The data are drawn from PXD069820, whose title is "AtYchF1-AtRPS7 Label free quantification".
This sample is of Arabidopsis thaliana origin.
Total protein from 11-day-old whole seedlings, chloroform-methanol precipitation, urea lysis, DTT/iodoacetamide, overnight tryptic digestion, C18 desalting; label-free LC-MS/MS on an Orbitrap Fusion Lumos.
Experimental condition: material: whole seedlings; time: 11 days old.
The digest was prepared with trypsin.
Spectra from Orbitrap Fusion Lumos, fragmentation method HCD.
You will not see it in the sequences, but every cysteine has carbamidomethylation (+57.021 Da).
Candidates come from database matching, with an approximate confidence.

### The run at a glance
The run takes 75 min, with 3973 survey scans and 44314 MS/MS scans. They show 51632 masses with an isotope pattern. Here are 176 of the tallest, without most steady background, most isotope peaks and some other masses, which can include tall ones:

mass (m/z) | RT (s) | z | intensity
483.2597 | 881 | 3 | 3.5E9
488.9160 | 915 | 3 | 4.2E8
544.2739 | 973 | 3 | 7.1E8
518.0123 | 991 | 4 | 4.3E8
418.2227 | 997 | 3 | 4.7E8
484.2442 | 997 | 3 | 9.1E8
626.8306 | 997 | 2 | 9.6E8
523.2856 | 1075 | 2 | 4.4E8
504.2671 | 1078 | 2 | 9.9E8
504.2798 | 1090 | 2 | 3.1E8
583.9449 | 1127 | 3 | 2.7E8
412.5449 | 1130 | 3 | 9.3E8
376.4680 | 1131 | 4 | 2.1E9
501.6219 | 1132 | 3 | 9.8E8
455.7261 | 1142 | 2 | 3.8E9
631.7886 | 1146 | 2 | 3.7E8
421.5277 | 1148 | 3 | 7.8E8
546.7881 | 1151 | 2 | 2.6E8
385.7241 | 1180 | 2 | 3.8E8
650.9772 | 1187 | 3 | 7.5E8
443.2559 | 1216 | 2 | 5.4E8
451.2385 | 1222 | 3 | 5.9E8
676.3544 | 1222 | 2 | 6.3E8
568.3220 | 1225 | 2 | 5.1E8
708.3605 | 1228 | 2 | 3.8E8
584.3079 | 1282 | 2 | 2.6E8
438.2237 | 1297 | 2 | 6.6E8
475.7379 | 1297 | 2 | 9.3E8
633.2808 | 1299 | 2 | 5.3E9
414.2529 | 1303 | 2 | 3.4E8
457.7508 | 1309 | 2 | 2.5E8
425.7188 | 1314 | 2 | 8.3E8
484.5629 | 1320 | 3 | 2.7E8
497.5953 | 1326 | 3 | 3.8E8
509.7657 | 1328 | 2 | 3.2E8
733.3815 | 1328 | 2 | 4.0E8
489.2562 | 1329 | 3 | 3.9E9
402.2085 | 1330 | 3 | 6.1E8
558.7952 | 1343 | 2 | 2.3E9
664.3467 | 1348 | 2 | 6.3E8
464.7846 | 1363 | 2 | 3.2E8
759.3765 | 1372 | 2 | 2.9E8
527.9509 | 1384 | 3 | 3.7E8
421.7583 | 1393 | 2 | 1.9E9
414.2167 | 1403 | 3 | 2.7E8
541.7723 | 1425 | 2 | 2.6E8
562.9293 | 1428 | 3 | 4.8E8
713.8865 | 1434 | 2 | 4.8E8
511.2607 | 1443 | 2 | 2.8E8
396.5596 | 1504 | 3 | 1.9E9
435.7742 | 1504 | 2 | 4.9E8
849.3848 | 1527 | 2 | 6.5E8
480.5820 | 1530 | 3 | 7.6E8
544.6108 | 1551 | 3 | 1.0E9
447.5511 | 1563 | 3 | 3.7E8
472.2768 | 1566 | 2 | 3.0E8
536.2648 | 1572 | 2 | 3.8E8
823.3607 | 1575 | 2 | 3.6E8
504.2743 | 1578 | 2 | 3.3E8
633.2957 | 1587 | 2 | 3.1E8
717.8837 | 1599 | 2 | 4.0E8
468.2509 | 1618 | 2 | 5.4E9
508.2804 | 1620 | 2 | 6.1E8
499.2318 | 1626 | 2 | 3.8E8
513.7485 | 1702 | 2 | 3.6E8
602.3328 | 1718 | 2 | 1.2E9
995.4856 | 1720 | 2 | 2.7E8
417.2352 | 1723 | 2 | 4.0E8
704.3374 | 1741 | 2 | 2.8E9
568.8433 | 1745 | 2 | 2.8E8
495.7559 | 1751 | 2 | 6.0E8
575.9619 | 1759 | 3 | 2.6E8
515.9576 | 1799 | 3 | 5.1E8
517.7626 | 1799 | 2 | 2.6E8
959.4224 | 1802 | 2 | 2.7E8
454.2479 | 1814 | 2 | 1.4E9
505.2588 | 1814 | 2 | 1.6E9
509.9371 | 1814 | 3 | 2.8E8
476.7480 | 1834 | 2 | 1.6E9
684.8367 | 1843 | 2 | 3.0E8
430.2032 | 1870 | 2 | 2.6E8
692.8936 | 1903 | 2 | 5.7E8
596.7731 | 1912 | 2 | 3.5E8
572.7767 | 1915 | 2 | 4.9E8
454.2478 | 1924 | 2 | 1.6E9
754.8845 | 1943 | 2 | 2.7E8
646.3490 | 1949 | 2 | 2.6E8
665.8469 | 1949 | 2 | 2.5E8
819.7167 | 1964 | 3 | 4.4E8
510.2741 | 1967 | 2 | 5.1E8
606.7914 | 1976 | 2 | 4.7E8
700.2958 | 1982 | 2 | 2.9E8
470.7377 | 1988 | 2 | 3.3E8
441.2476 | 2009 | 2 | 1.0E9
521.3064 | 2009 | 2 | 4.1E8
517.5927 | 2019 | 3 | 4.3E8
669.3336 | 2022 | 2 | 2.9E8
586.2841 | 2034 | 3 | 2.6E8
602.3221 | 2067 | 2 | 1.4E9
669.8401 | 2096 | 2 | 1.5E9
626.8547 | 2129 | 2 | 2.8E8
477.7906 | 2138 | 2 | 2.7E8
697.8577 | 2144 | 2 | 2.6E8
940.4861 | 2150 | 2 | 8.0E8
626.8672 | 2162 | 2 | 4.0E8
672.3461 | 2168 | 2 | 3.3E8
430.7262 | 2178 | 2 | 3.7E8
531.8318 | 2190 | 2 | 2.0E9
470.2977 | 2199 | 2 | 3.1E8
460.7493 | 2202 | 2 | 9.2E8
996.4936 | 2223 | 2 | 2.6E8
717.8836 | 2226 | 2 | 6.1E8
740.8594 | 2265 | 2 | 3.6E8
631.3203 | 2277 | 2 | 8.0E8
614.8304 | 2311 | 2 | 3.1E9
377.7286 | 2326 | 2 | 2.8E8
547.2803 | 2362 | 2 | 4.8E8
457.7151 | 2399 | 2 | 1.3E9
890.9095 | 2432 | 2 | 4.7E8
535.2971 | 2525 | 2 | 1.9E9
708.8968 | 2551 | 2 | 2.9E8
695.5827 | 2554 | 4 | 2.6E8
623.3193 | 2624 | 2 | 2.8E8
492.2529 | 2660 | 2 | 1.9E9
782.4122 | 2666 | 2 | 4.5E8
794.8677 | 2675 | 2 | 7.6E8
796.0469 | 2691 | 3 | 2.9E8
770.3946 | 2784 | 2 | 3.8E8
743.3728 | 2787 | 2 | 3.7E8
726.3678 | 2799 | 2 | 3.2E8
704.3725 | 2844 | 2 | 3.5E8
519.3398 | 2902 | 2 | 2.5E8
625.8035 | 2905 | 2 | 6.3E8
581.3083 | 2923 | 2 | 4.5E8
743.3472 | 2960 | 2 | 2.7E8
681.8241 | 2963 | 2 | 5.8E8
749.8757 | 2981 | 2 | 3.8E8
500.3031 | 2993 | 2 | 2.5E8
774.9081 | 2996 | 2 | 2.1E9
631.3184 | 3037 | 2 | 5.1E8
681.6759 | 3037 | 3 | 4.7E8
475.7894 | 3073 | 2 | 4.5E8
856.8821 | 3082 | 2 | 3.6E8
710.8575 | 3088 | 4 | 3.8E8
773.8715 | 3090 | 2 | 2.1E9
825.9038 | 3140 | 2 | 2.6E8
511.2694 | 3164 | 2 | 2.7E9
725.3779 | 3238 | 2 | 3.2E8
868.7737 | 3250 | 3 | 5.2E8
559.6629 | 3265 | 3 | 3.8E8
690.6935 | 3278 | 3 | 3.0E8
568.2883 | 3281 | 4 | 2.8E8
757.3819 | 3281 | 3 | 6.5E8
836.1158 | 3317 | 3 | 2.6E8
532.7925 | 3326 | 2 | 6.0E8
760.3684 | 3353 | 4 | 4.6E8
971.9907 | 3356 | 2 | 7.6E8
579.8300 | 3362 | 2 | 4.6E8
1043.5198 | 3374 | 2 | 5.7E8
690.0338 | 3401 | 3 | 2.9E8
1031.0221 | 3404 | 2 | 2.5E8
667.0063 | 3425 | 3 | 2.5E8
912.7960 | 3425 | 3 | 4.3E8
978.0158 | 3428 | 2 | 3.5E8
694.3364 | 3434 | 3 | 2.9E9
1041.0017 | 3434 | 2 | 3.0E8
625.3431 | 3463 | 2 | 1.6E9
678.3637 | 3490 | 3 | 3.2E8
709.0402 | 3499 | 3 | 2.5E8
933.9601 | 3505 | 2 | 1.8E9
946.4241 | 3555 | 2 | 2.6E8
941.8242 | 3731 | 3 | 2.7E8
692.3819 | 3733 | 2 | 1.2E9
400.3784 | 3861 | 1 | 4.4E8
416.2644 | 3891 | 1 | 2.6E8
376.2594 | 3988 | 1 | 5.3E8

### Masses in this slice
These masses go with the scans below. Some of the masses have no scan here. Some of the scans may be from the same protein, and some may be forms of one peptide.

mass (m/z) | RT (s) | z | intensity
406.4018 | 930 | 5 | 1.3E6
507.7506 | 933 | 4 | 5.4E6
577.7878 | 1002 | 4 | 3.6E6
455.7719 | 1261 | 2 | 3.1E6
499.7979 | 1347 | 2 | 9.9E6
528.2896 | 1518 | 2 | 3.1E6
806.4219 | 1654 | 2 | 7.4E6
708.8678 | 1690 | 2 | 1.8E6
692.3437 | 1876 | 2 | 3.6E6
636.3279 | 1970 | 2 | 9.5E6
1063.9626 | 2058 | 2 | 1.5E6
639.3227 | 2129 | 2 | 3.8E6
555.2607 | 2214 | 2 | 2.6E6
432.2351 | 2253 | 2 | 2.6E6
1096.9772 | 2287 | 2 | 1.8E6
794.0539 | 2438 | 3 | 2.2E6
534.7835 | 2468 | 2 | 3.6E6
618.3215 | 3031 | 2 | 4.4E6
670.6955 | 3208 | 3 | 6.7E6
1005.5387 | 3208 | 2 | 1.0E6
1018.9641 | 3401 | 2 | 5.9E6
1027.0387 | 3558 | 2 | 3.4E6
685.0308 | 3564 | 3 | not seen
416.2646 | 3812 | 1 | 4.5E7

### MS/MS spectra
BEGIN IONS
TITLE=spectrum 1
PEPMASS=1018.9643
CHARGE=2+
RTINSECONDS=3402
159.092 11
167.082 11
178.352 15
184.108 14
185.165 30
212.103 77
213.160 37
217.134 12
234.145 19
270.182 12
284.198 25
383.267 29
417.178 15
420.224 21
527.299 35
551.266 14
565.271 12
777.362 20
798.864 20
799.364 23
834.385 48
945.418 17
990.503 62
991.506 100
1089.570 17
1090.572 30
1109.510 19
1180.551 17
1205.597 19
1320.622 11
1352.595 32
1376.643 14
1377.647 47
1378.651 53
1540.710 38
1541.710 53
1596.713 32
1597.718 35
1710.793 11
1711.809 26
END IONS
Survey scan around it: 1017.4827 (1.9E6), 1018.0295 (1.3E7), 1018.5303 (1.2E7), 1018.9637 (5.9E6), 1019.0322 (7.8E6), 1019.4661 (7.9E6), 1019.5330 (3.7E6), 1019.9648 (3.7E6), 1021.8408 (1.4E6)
Likeliest peptide: ASAPNPFGDAFQGPEMWSK (prob. 99%)
Protein: Hsp70-Hsp90 organizing protein 2 (HOP2, Q5XEP2)
Fragment assignments:
234.145: y2
420.224: y3
551.266: y4
777.362: y6
834.385: y7
1109.510: y9
1180.551: y10
1352.595: y12
1596.713: y14
798.864: y14(2+)
945.418: y8-NH3
212.103: b3-H2O
417.178: internal PFGD
159.092: immonium W
799.364: y14(2+) 13C
1597.718: y14 13C
Likely co-fragmented peptide: IVIGLYGDDVPQTVENFR [z=2] - b2 213.160, b4 383.267, y4 565.271, y8 990.503, y9 1089.570, y12 1376.643

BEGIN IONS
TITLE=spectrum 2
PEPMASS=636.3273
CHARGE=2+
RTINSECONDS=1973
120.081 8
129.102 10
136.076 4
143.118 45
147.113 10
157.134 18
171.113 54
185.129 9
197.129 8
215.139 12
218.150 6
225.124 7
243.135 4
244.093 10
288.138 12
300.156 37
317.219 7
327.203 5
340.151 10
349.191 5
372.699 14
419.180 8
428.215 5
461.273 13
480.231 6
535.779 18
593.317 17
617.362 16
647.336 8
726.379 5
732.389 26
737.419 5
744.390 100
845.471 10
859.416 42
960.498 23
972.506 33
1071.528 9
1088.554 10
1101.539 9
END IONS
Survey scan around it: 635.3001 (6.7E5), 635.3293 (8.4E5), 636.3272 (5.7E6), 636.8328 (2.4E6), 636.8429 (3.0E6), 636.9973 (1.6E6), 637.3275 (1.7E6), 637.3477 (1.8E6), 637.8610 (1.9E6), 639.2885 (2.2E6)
Likeliest peptide: GLEIDPSNEGLK (prob. 99%)
Protein: Hsp70-Hsp90 organizing protein 2 (HOP2, Q5XEP2)
Fragment assignments:
147.113: y1
317.219: y3
647.336: y6
744.390: y7
372.699: y7(2+)
859.416: y8
972.506: y9
1101.539: y10
171.113: b2
300.156: b3
129.102: y1-H2O
726.379: y7-H2O
143.118: a2
215.139: internal LE-CO
225.124: internal LE-H2O
243.135: internal LE
244.093: internal NE
Likely co-fragmented peptide: ALQDIDGVSNLK [z=2] - b2 185.129, b4 428.215, y4 461.273, y6 617.362, y7 732.389, y8 845.471, y9 960.498, y10 1088.554

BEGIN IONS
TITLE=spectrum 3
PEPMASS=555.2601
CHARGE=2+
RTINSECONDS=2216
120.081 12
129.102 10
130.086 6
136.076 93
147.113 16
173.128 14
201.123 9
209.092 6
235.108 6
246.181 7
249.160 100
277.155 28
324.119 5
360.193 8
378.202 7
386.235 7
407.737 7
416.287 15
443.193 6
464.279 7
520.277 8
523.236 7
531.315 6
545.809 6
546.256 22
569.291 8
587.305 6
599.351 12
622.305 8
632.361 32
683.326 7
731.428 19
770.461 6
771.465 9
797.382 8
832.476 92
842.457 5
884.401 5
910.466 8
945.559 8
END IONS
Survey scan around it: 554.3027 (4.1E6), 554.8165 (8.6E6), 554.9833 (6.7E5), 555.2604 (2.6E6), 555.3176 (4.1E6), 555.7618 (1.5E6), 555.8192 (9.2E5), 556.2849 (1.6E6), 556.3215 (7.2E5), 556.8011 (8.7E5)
Likeliest peptide: QPDFVNMMK (prob. 90%)
Protein: Hsp70-Hsp90 organizing protein 2 (HOP2, Q5XEP2)
Fragment assignments:
147.113: y1
523.236: y4
622.305: y5
884.401: y7
129.102: y1-H2O
130.086: y1-NH3
209.092: b2-NH3
324.119: b3-NH3
683.326: b6-H2O
546.256: precursor-H2O(2+)
120.081: immonium F
Likely co-fragmented peptide: YLTVTDGLVK [z=2] - y2 246.181, b2 277.155, b3 378.202, y4 416.287, y5 531.315, y6 632.361, y7 731.428, y8 832.476, y9 945.559

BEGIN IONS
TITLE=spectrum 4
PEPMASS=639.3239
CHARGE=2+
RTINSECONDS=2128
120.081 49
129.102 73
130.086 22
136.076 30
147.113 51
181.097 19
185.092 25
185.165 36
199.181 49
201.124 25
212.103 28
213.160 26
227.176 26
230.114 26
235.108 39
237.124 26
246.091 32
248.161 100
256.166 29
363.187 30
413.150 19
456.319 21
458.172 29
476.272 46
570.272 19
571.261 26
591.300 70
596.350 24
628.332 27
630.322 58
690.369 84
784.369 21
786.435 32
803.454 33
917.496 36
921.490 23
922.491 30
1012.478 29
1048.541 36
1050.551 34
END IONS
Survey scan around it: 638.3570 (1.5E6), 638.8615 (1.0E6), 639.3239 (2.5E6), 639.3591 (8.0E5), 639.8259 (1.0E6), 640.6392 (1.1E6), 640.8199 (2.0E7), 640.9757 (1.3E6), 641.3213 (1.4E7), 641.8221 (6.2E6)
Likeliest peptide: QTMNIVDLDTK (prob. 99%)
Protein: Small ribosomal subunit protein eS19x (RPS19C, Q9FNP8)
Fragment assignments:
147.113: y1
248.161: y2
363.187: y3
476.272: y4
591.300: y5
690.369: y6
803.454: y7
917.496: y8
1048.541: y9
230.114: b2
129.102: y1-H2O
130.086: y1-NH3
212.103: b2-H2O
458.172: b4-NH3
570.272: b5-H2O
571.261: b5-NH3
784.369: b7-H2O
1012.478: b9-H2O
630.322: precursor-H2O(2+)
185.165: internal IV-CO
213.160: internal IV
246.091: internal MN

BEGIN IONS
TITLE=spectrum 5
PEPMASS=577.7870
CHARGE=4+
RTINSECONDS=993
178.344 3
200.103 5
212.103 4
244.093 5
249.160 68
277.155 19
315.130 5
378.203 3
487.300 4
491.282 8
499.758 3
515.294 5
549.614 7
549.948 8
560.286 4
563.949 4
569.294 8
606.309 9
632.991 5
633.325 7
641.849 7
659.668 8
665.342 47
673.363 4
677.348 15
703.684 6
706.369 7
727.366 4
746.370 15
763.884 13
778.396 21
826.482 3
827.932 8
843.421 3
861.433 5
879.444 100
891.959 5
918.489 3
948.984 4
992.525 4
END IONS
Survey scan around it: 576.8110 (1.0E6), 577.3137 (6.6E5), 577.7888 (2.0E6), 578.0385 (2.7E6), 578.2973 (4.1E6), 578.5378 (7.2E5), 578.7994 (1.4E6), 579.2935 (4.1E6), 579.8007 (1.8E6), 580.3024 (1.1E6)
Likeliest peptide: AGADPNQKDEEGNRPLEVAAAR (prob. 99%)
Protein: Serine/threonine-protein kinase BSK1-like TPR repeats domain-containing protein (C24_LOCUS11596, A0A5S9X920)
Fragment assignments:
487.300: y5
826.482: y8
641.849: y12(2+)
706.369: y13(2+)
763.884: y14(2+)
827.932: y15(2+)
891.959: y16(2+)
948.984: y17(2+)
632.991: y17(3+)
665.342: y18(3+)
703.684: y19(3+)
727.366: y20(3+)
746.370: y21(3+)
200.103: b3
315.130: b4
244.093: internal GAD
633.325: y17(3+) 13C

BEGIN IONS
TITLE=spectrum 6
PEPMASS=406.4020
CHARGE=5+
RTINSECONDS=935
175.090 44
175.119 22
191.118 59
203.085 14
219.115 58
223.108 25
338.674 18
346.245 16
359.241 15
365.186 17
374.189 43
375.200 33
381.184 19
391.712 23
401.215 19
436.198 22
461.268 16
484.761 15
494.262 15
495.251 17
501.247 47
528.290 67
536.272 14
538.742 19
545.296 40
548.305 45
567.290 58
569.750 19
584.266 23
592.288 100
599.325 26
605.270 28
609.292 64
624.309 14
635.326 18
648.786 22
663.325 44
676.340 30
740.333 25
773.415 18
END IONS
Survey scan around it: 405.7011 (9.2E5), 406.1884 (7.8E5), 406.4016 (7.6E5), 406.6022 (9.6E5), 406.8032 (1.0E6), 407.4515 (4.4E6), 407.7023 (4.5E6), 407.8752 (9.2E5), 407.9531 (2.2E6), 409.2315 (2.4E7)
Likeliest peptide: SAAHASLNHYDEALSDAKK (prob. 90%)
Protein: Hsp70-Hsp90 organizing protein 2 (HOP2, Q5XEP2)
Fragment assignments:
346.245: y3
461.268: y4
548.305: y5
584.266: b11(2+)
648.786: b12(2+)

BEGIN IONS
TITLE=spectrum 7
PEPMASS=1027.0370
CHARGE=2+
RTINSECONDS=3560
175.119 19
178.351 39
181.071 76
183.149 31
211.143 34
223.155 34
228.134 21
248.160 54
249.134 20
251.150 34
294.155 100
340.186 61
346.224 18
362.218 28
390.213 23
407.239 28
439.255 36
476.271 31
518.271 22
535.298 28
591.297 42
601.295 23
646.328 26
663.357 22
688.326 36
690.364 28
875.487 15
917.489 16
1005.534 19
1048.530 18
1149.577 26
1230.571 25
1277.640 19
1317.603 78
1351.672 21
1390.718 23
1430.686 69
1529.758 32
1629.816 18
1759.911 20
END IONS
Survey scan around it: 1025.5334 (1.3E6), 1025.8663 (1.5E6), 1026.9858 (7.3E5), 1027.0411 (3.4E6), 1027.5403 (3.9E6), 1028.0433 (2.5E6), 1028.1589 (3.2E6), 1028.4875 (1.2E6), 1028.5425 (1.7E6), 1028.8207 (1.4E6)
Relative to scan 4, the neutral mass is about 775.43 Da heavier. Shared peaks include scan 4's y2, y4, y5, y6, y8 and y9.
Likeliest peptide: [Carbamyl]-HILQQLQTMNIVDLDTK (prob. 90%)
Protein: Small ribosomal subunit protein eS19x (RPS19C, Q9FNP8)
Fragment assignments:
248.160: y2
476.271: y4
591.297: y5
690.364: y6
917.489: y8
1048.530: y9
1149.577: y10
1277.640: y11
1390.718: y12
1759.911: y15
181.071: b1
294.155: b2
407.239: b3
535.298: b4
663.357: b5
1629.816: y14-NH3
518.271: b4-NH3
646.328: b5-NH3
228.134: internal NI

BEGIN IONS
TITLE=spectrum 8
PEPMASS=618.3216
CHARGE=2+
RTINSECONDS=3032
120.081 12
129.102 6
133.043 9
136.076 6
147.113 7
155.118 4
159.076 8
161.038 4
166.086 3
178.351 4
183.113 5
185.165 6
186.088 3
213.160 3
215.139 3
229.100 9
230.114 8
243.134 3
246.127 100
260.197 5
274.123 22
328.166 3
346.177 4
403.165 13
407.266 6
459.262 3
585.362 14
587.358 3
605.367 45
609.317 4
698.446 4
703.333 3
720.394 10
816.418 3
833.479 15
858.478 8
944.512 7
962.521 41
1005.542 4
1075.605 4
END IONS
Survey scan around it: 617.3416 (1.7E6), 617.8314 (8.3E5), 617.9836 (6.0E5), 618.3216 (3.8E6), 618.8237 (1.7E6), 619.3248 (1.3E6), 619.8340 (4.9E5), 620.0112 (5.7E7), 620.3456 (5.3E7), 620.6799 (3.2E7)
Likeliest peptide: CIELDPTFLK (prob. 99%)
Protein: Hsp70-Hsp90 organizing protein 2 (HOP2, Q5XEP2)
Fragment assignments:
147.113: y1
260.197: y2
407.266: y3
605.367: y5
720.394: y6
833.479: y7
962.521: y8
1075.605: y9
274.123: b2
403.165: b3
129.102: y1-H2O
587.358: y5-H2O
944.512: y8-H2O
133.043: a1
246.127: a2
609.317: precursor-H2O(2+)
215.139: internal IE-CO
243.134: internal IE
328.166: internal PTF-H2O
346.177: internal PTF
459.262: internal PTFL
120.081: immonium F

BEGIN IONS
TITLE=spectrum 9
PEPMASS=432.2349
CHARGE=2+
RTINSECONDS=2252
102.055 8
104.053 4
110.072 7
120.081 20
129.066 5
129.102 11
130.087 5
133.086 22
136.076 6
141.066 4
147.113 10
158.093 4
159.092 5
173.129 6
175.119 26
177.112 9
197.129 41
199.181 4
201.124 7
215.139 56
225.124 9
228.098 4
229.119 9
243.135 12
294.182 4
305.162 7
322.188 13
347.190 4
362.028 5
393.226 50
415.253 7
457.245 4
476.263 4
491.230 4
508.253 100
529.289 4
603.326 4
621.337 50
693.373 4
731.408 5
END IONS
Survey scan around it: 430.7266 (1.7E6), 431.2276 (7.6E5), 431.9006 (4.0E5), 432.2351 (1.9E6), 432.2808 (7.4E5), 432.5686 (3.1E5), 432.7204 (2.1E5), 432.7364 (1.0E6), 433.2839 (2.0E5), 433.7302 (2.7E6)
Likeliest peptide: ELIDAFR (prob. 99%)
Protein: Serine/threonine-protein kinase BSK1-like TPR repeats domain-containing protein (C24_LOCUS11596, A0A5S9X920)
Fragment assignments:
175.119: y1
322.188: y2
393.226: y3
508.253: y4
621.337: y5
243.135: b2
158.093: y1-NH3
305.162: y2-NH3
491.230: y4-NH3
603.326: y5-H2O
225.124: b2-H2O
102.055: a1
215.139: a2
201.124: internal ID-CO
229.119: internal ID
120.081: immonium F

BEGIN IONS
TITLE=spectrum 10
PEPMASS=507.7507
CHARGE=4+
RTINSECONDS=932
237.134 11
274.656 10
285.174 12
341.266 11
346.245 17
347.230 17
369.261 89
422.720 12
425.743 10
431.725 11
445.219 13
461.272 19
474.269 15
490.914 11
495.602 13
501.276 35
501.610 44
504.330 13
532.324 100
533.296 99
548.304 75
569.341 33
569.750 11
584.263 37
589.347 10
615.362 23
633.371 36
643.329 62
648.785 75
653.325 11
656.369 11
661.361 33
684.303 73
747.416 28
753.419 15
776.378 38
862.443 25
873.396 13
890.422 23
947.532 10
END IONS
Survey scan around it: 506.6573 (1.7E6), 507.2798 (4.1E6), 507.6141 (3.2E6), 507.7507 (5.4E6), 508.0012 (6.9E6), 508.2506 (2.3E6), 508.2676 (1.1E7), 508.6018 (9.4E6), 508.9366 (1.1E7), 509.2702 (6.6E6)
Same neutral mass as scan 6, in a different charge state and at about the same time. Shared peaks include scan 6's b11(2+), b12(2+), y3, y4 and y5.
Likeliest peptide: SAAHASLNHYDEALSDAKK (prob. 90%)
Protein: Hsp70-Hsp90 organizing protein 2 (HOP2, Q5XEP2)
Fragment assignments:
346.245: y3
461.272: y4
548.304: y5
274.656: y5(2+)
445.219: b9(2+)
584.263: b11(2+)
648.785: b12(2+)
684.303: b13(2+)
Likely co-fragmented peptide: RLVYTNDQGETVK [z=3] - y3 347.230, b3 369.261, b4 532.324, y5 533.296, b5 633.371, b6 747.416, y7 776.378, b7 862.443, y8 890.422

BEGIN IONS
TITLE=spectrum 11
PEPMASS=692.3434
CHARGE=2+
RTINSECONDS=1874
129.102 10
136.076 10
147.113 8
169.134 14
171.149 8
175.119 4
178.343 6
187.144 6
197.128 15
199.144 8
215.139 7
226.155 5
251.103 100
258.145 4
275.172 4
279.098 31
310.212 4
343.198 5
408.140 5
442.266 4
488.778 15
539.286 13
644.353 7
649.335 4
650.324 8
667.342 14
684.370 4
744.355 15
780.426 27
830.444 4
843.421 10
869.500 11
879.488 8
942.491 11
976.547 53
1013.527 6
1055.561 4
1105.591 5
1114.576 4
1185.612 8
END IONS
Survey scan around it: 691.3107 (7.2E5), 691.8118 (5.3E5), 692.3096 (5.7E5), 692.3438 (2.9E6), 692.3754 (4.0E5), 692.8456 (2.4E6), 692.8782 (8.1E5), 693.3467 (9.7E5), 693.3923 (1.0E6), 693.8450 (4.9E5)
Likeliest peptide: DYEPVIQTYQK (prob. 99%)
Protein: Hsp70-Hsp90 organizing protein 2 (HOP2, Q5XEP2)
Fragment assignments:
147.113: y1
275.172: y2
539.286: y4
667.342: y5
780.426: y6
879.488: y7
976.547: y8
488.778: y8(2+)
1105.591: y9
279.098: b2
408.140: b3
129.102: y1-H2O
258.145: y2-NH3
649.335: y5-H2O
251.103: a2
169.134: internal PV-CO
197.128: internal PV
310.212: internal PVI
343.198: internal IQT
442.266: internal VIQT
136.076: immonium Y

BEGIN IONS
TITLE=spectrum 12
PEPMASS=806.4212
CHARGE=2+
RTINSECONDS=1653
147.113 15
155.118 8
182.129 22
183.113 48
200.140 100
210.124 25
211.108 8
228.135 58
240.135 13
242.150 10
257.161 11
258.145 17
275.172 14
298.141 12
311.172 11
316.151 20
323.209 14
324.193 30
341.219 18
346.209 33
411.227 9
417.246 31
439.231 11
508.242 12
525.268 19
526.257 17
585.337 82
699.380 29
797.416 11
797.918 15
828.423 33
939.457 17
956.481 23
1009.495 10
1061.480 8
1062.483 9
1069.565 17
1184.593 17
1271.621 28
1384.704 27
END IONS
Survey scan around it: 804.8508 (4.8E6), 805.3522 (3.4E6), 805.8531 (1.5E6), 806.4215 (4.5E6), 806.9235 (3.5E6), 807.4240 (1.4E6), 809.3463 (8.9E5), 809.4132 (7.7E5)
Likeliest peptide: QVLSDLQENPAAAQK (prob. 99%)
Protein: Hsp70-Hsp90 organizing protein 2 (HOP2, Q5XEP2)
Fragment assignments:
147.113: y1
275.172: y2
346.209: y3
417.246: y4
585.337: y6
699.380: y7
828.423: y8
956.481: y9
1069.565: y10
1184.593: y11
1271.621: y12
1384.704: y13
228.135: b2
341.219: b3
257.161: y2-H2O
258.145: y2-NH3
939.457: y9-NH3
210.124: b2-H2O
211.108: b2-NH3
323.209: b3-H2O
324.193: b3-NH3
411.227: b4-NH3
525.268: b5-H2O
526.257: b5-NH3
1009.495: b9-H2O
200.140: a2
797.416: precursor-H2O(2+)
240.135: internal PAA
242.150: internal LQ
298.141: internal LSD-H2O
311.172: internal PAAA
316.151: internal LSD
439.231: internal PAAAQ
797.918: precursor-H2O(2+) 13C

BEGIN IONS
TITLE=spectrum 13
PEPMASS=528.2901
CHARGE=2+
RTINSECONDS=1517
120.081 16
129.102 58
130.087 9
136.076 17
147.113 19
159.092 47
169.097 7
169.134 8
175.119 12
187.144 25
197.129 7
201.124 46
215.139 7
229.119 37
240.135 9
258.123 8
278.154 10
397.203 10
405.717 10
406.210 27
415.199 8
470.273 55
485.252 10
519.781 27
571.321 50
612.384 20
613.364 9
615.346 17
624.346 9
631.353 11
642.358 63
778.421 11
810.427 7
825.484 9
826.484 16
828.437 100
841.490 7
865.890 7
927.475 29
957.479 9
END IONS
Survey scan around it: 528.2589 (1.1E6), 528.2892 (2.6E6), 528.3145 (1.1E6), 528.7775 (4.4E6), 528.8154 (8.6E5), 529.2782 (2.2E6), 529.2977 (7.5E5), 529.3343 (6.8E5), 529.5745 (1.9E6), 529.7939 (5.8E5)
Likeliest peptide: unidentified
Seems to contain ions of: VEWATPRPT [z=2] - b2 229.119, b3 415.199, y4 470.273, y5 571.321, y6 642.358, y7 828.437, y8 957.479

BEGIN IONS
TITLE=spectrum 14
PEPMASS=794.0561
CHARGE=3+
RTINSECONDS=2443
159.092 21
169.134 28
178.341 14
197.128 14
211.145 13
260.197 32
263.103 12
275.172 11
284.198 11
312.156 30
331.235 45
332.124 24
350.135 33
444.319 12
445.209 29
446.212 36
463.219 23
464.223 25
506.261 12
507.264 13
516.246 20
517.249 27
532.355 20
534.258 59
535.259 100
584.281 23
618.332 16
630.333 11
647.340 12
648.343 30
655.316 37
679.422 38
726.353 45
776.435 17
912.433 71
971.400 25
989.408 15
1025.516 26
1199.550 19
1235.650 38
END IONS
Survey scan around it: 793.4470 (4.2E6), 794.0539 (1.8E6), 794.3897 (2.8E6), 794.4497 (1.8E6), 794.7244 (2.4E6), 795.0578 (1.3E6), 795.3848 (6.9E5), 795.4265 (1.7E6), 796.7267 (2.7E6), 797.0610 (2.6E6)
Likeliest peptide: GVPVDSESESGTPLIWAAGHDQK (prob. 90%)
Protein: Serine/threonine-protein kinase BSK1-like TPR repeats domain-containing protein (C24_LOCUS11596, A0A5S9X920)
Fragment assignments:
275.172: y2
584.281: y5
655.316: y6
726.353: y7
912.433: y8
1025.516: y9
1235.650: y11
618.332: y11(2+)
312.156: internal PVD
159.092: immonium W

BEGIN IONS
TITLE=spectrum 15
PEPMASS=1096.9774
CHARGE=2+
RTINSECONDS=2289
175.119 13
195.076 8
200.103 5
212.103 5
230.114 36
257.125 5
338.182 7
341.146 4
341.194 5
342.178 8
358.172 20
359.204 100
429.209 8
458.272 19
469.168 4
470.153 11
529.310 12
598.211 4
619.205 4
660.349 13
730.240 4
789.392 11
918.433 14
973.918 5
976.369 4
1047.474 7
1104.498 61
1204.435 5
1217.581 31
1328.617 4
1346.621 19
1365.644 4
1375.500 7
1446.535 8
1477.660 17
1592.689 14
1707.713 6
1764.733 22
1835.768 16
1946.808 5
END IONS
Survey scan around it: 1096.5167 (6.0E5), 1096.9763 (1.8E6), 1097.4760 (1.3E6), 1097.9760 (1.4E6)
Likeliest peptide: TQQAGDDMEIGEEEMAVPSR (prob. 99%)
Protein: Hsp70-Hsp90 organizing protein 2 (HOP2, Q5XEP2)
Fragment assignments:
175.119: y1
359.204: y3
458.272: y4
529.310: y5
660.349: y6
789.392: y7
918.433: y8
1047.474: y9
1104.498: y10
1217.581: y11
1346.621: y12
1477.660: y13
1592.689: y14
1707.713: y15
1764.733: y16
1835.768: y17
230.114: b2
358.172: b3
429.209: b4
976.369: b9
341.194: y3-H2O
342.178: y3-NH3
1328.617: y12-H2O
1946.808: y18-NH3
212.103: b2-H2O
341.146: b3-NH3
200.103: internal QA
257.125: internal QQ

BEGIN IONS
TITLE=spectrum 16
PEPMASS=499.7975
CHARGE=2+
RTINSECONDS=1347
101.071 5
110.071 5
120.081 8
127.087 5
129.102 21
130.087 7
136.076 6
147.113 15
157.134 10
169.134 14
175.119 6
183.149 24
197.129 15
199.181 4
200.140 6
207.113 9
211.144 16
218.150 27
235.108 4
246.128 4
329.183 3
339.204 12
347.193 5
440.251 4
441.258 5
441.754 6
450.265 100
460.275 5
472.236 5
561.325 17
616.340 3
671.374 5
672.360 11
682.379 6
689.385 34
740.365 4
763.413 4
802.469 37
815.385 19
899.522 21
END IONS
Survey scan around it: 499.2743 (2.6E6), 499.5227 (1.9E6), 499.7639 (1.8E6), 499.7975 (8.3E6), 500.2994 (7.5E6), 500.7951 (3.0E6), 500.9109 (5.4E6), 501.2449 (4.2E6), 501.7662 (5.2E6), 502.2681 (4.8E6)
Likeliest peptide: VPLQTIEAK (prob. 99%)
Protein: Small ribosomal subunit protein uS3c (rps3, P56798)
Fragment assignments:
147.113: y1
218.150: y2
347.193: y3
460.275: y4
561.325: y5
689.385: y6
802.469: y7
899.522: y8
450.265: y8(2+)
197.129: b2
129.102: y1-H2O
130.087: y1-NH3
200.140: y2-H2O
329.183: y3-H2O
671.374: y6-H2O
672.360: y6-NH3
441.258: y8-H2O(2+)
441.754: y8-NH3(2+)
169.134: a2
183.149: internal PL-CO
211.144: internal PL
339.204: internal PLQ
440.251: internal PLQT
682.379: internal PLQTIE
101.071: immonium Q

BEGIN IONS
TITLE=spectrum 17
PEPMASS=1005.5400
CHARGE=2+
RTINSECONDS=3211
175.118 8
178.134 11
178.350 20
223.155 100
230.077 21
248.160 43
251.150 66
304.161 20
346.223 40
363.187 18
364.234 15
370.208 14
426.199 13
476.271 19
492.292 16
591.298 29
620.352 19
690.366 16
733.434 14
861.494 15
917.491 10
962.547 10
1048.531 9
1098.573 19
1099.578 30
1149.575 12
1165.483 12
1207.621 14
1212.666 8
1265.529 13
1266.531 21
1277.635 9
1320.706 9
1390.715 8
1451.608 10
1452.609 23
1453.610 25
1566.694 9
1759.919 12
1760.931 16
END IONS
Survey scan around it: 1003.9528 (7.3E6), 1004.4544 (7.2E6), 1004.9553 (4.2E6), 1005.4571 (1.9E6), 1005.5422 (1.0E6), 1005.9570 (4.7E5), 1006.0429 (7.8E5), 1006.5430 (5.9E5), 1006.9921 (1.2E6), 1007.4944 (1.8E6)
Relative to scan 7, this peptide measures about 42.99 Da lighter. The peaks in common include scan 7's y5, y6, y8, y9, y10, y11, y12 and y15. Moved by the same mass: that scan's b4 to 492.292, b5 to 620.352.
Likeliest peptide: HILQQLQTMNIVDLDTK (prob. 99%)
Protein: Small ribosomal subunit protein eS19x (RPS19C, Q9FNP8)
Fragment assignments:
248.160: y2
363.187: y3
476.271: y4
591.298: y5
690.366: y6
917.491: y8
1048.531: y9
1149.575: y10
1277.635: y11
1390.715: y12
1759.919: y15
251.150: b2
364.234: b3
492.292: b4
620.352: b5
733.434: b6
861.494: b7
962.547: b8
1207.621: b10
1320.706: b11
346.223: b3-H2O
223.155: a2
370.208: internal LQQ
1760.931: y15 13C

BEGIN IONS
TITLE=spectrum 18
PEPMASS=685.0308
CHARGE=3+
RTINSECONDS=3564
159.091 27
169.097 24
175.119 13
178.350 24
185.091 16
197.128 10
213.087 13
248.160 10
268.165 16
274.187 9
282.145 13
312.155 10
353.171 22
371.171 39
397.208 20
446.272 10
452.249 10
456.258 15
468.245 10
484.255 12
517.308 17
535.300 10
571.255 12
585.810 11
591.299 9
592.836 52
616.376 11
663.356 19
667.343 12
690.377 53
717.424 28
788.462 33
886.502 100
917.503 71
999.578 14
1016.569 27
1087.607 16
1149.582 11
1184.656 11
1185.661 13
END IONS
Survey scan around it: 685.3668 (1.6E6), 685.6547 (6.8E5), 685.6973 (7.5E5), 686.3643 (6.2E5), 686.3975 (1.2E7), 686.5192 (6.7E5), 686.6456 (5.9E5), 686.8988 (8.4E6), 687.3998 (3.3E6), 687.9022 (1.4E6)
Likeliest peptide: [Carbamyl]-HILQQLQTMNIVDLDTK (prob. 35%)
Protein: Small ribosomal subunit protein eS19x (RPS19C, Q9FNP8), if the peptide is right
Fragment assignments:
248.160: y2
591.299: y5
690.377: y6
917.503: y8
1149.582: y10
535.300: b4
663.356: b5
886.502: b7-H2O

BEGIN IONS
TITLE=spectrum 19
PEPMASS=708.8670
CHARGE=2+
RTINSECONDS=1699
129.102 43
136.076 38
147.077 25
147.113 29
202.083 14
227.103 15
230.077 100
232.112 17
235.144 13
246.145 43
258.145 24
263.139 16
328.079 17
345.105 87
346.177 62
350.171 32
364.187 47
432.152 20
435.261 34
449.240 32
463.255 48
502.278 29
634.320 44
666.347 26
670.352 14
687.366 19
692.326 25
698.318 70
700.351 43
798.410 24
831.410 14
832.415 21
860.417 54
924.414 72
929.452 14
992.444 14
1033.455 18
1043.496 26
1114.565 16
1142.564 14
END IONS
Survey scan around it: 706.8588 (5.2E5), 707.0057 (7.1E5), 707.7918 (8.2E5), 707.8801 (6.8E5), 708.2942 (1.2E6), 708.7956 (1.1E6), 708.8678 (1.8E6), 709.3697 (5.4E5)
Likeliest peptide: unassigned

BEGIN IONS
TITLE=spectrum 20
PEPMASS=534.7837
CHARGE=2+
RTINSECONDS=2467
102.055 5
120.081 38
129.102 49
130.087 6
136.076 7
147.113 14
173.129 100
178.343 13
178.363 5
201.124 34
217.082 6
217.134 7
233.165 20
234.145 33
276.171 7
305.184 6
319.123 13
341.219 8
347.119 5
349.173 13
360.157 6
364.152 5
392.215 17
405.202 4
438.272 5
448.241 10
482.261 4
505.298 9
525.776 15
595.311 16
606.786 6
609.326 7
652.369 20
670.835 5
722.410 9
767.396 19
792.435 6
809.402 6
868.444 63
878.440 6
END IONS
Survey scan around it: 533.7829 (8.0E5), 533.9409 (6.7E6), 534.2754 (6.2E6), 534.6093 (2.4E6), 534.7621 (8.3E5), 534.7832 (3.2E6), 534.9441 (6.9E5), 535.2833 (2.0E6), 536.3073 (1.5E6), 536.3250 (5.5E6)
Likeliest peptide: SLTDFISSAK (prob. 99%)
Protein: UDP-glycosyltransferase 74C1 (UGT74C1, Q9SKC1)
Fragment assignments:
147.113: y1
305.184: y3
392.215: y4
505.298: y5
652.369: y6
767.396: y7
868.444: y8
201.124: b2
129.102: y1-H2O
130.087: y1-NH3
482.261: y9-H2O(2+)
173.129: a2
525.776: precursor-H2O(2+)
217.082: internal TD
364.152: internal TDF
120.081: immonium F

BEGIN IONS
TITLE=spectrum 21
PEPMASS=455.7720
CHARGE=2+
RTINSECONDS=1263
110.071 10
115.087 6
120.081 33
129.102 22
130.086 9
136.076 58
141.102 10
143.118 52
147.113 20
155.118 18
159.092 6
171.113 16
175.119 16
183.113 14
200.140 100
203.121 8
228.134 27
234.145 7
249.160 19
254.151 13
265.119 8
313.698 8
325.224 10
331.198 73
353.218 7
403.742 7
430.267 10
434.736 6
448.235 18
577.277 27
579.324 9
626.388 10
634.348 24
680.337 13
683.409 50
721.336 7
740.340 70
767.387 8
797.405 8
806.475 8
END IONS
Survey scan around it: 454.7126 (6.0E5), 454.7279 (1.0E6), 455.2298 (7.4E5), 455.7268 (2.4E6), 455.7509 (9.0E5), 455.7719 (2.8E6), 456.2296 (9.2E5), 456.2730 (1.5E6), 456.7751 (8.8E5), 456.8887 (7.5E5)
Likeliest peptide: NIGPVVPSK (prob. 99%)
Protein: UDP-glycosyltransferase 74C1 (UGT74C1, Q9SKC1)
Fragment assignments:
147.113: y1
234.145: y2
331.198: y3
430.267: y4
626.388: y6
313.698: y6(2+)
683.409: y7
228.134: b2
129.102: y1-H2O
130.086: y1-NH3
200.140: a2
254.151: internal GPV
353.218: internal GPVV

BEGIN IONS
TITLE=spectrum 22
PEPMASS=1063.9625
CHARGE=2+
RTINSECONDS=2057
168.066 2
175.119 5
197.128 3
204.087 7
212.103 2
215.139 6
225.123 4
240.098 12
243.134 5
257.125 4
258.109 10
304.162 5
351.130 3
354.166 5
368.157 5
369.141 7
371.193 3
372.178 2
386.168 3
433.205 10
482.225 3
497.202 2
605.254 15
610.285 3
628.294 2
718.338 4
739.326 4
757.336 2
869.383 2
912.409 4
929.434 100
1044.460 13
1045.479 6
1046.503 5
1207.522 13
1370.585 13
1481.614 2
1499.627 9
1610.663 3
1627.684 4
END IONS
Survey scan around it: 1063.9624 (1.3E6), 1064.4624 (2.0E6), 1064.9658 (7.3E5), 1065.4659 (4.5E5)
Likeliest peptide: ELEQQEYYDPNIGDEER (prob. 99%)
Protein: Hsp70-Hsp90 organizing protein 2 (HOP2, Q5XEP2)
Fragment assignments:
175.119: y1
304.162: y2
433.205: y3
605.254: y5
718.338: y6
929.434: y8
1044.460: y9
1207.522: y10
1370.585: y11
1499.627: y12
1627.684: y13
243.134: b2
372.178: b3
628.294: b5
757.336: b6
912.409: y8-NH3
1481.614: y12-H2O
1610.663: y13-NH3
225.123: b2-H2O
354.166: b3-H2O
482.225: b4-H2O
610.285: b5-H2O
739.326: b6-H2O
215.139: a2
212.103: internal PN
240.098: internal EQ-H2O
257.125: internal QQ
258.109: internal EQ
368.157: internal EQQ-H2O
371.193: internal LEQ
386.168: internal EQQ

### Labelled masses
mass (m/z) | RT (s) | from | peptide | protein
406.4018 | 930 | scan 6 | SAAHASLNHYDEALSDAKK | HOP2
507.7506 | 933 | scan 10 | SAAHASLNHYDEALSDAKK | HOP2
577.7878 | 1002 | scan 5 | AGADPNQKDEEGNRPLEVAAAR | Serine/threonine-protein kinase BSK1-like TPR repeats domain-containing protein (A0A5S9X920)
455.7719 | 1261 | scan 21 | NIGPVVPSK | UGT74C1
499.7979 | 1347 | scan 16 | VPLQTIEAK | rps3
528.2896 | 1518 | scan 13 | unknown | -
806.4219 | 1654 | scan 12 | QVLSDLQENPAAAQK | HOP2
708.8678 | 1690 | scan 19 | unknown | -
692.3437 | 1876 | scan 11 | DYEPVIQTYQK | HOP2
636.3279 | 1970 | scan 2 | GLEIDPSNEGLK | HOP2
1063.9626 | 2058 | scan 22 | ELEQQEYYDPNIGDEER | HOP2
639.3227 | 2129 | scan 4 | QTMNIVDLDTK | RPS19C
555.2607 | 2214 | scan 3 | QPDFVNMMK | HOP2
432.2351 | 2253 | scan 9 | ELIDAFR | Serine/threonine-protein kinase BSK1-like TPR repeats domain-containing protein (A0A5S9X920)
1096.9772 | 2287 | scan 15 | TQQAGDDMEIGEEEMAVPSR | HOP2
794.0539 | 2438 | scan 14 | GVPVDSESESGTPLIWAAGHDQK | Serine/threonine-protein kinase BSK1-like TPR repeats domain-containing protein (A0A5S9X920)
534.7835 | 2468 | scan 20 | SLTDFISSAK | UGT74C1
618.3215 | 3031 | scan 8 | CIELDPTFLK | HOP2
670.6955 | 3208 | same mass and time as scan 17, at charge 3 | HILQQLQTMNIVDLDTK | RPS19C
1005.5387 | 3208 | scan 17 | HILQQLQTMNIVDLDTK | RPS19C
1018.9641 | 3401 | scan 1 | ASAPNPFGDAFQGPEMWSK | HOP2
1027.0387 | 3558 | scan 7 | [Carbamyl]-HILQQLQTMNIVDLDTK | RPS19C
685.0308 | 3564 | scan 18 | [Carbamyl]-HILQQLQTMNIVDLDTK (only a guess) | RPS19C, if the peptide is right
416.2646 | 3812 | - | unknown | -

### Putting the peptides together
- Scans 1, 2, 3, 6, 8, 10, 11, 12, 15 and 22: 9 peptides of Hsp70-Hsp90 organizing protein 2 (HOP2, Q5XEP2). These scans cover residues 43-61, 96-107, 122-140, 153-161, 193-212, 337-347, 370-386, 442-451 and 534-548 of its 571 residues.
- Scans 4, 7 and 17: 2 peptides of Small ribosomal subunit protein eS19x (RPS19C, Q9FNP8). These scans cover residues 103-119 of its 143 residues. Scan 18 may belong here too.
- Scans 5, 9 and 14: 3 peptides of Serine/threonine-protein kinase BSK1-like TPR repeats domain-containing protein (C24_LOCUS11596, A0A5S9X920). These scans cover residues 369-391, 465-486 and 655-661 of its 680 residues.
- Scans 20 and 21: 2 peptides of UDP-glycosyltransferase 74C1 (UGT74C1, Q9SKC1). These scans cover residues 89-98 and 229-237 of its 457 residues.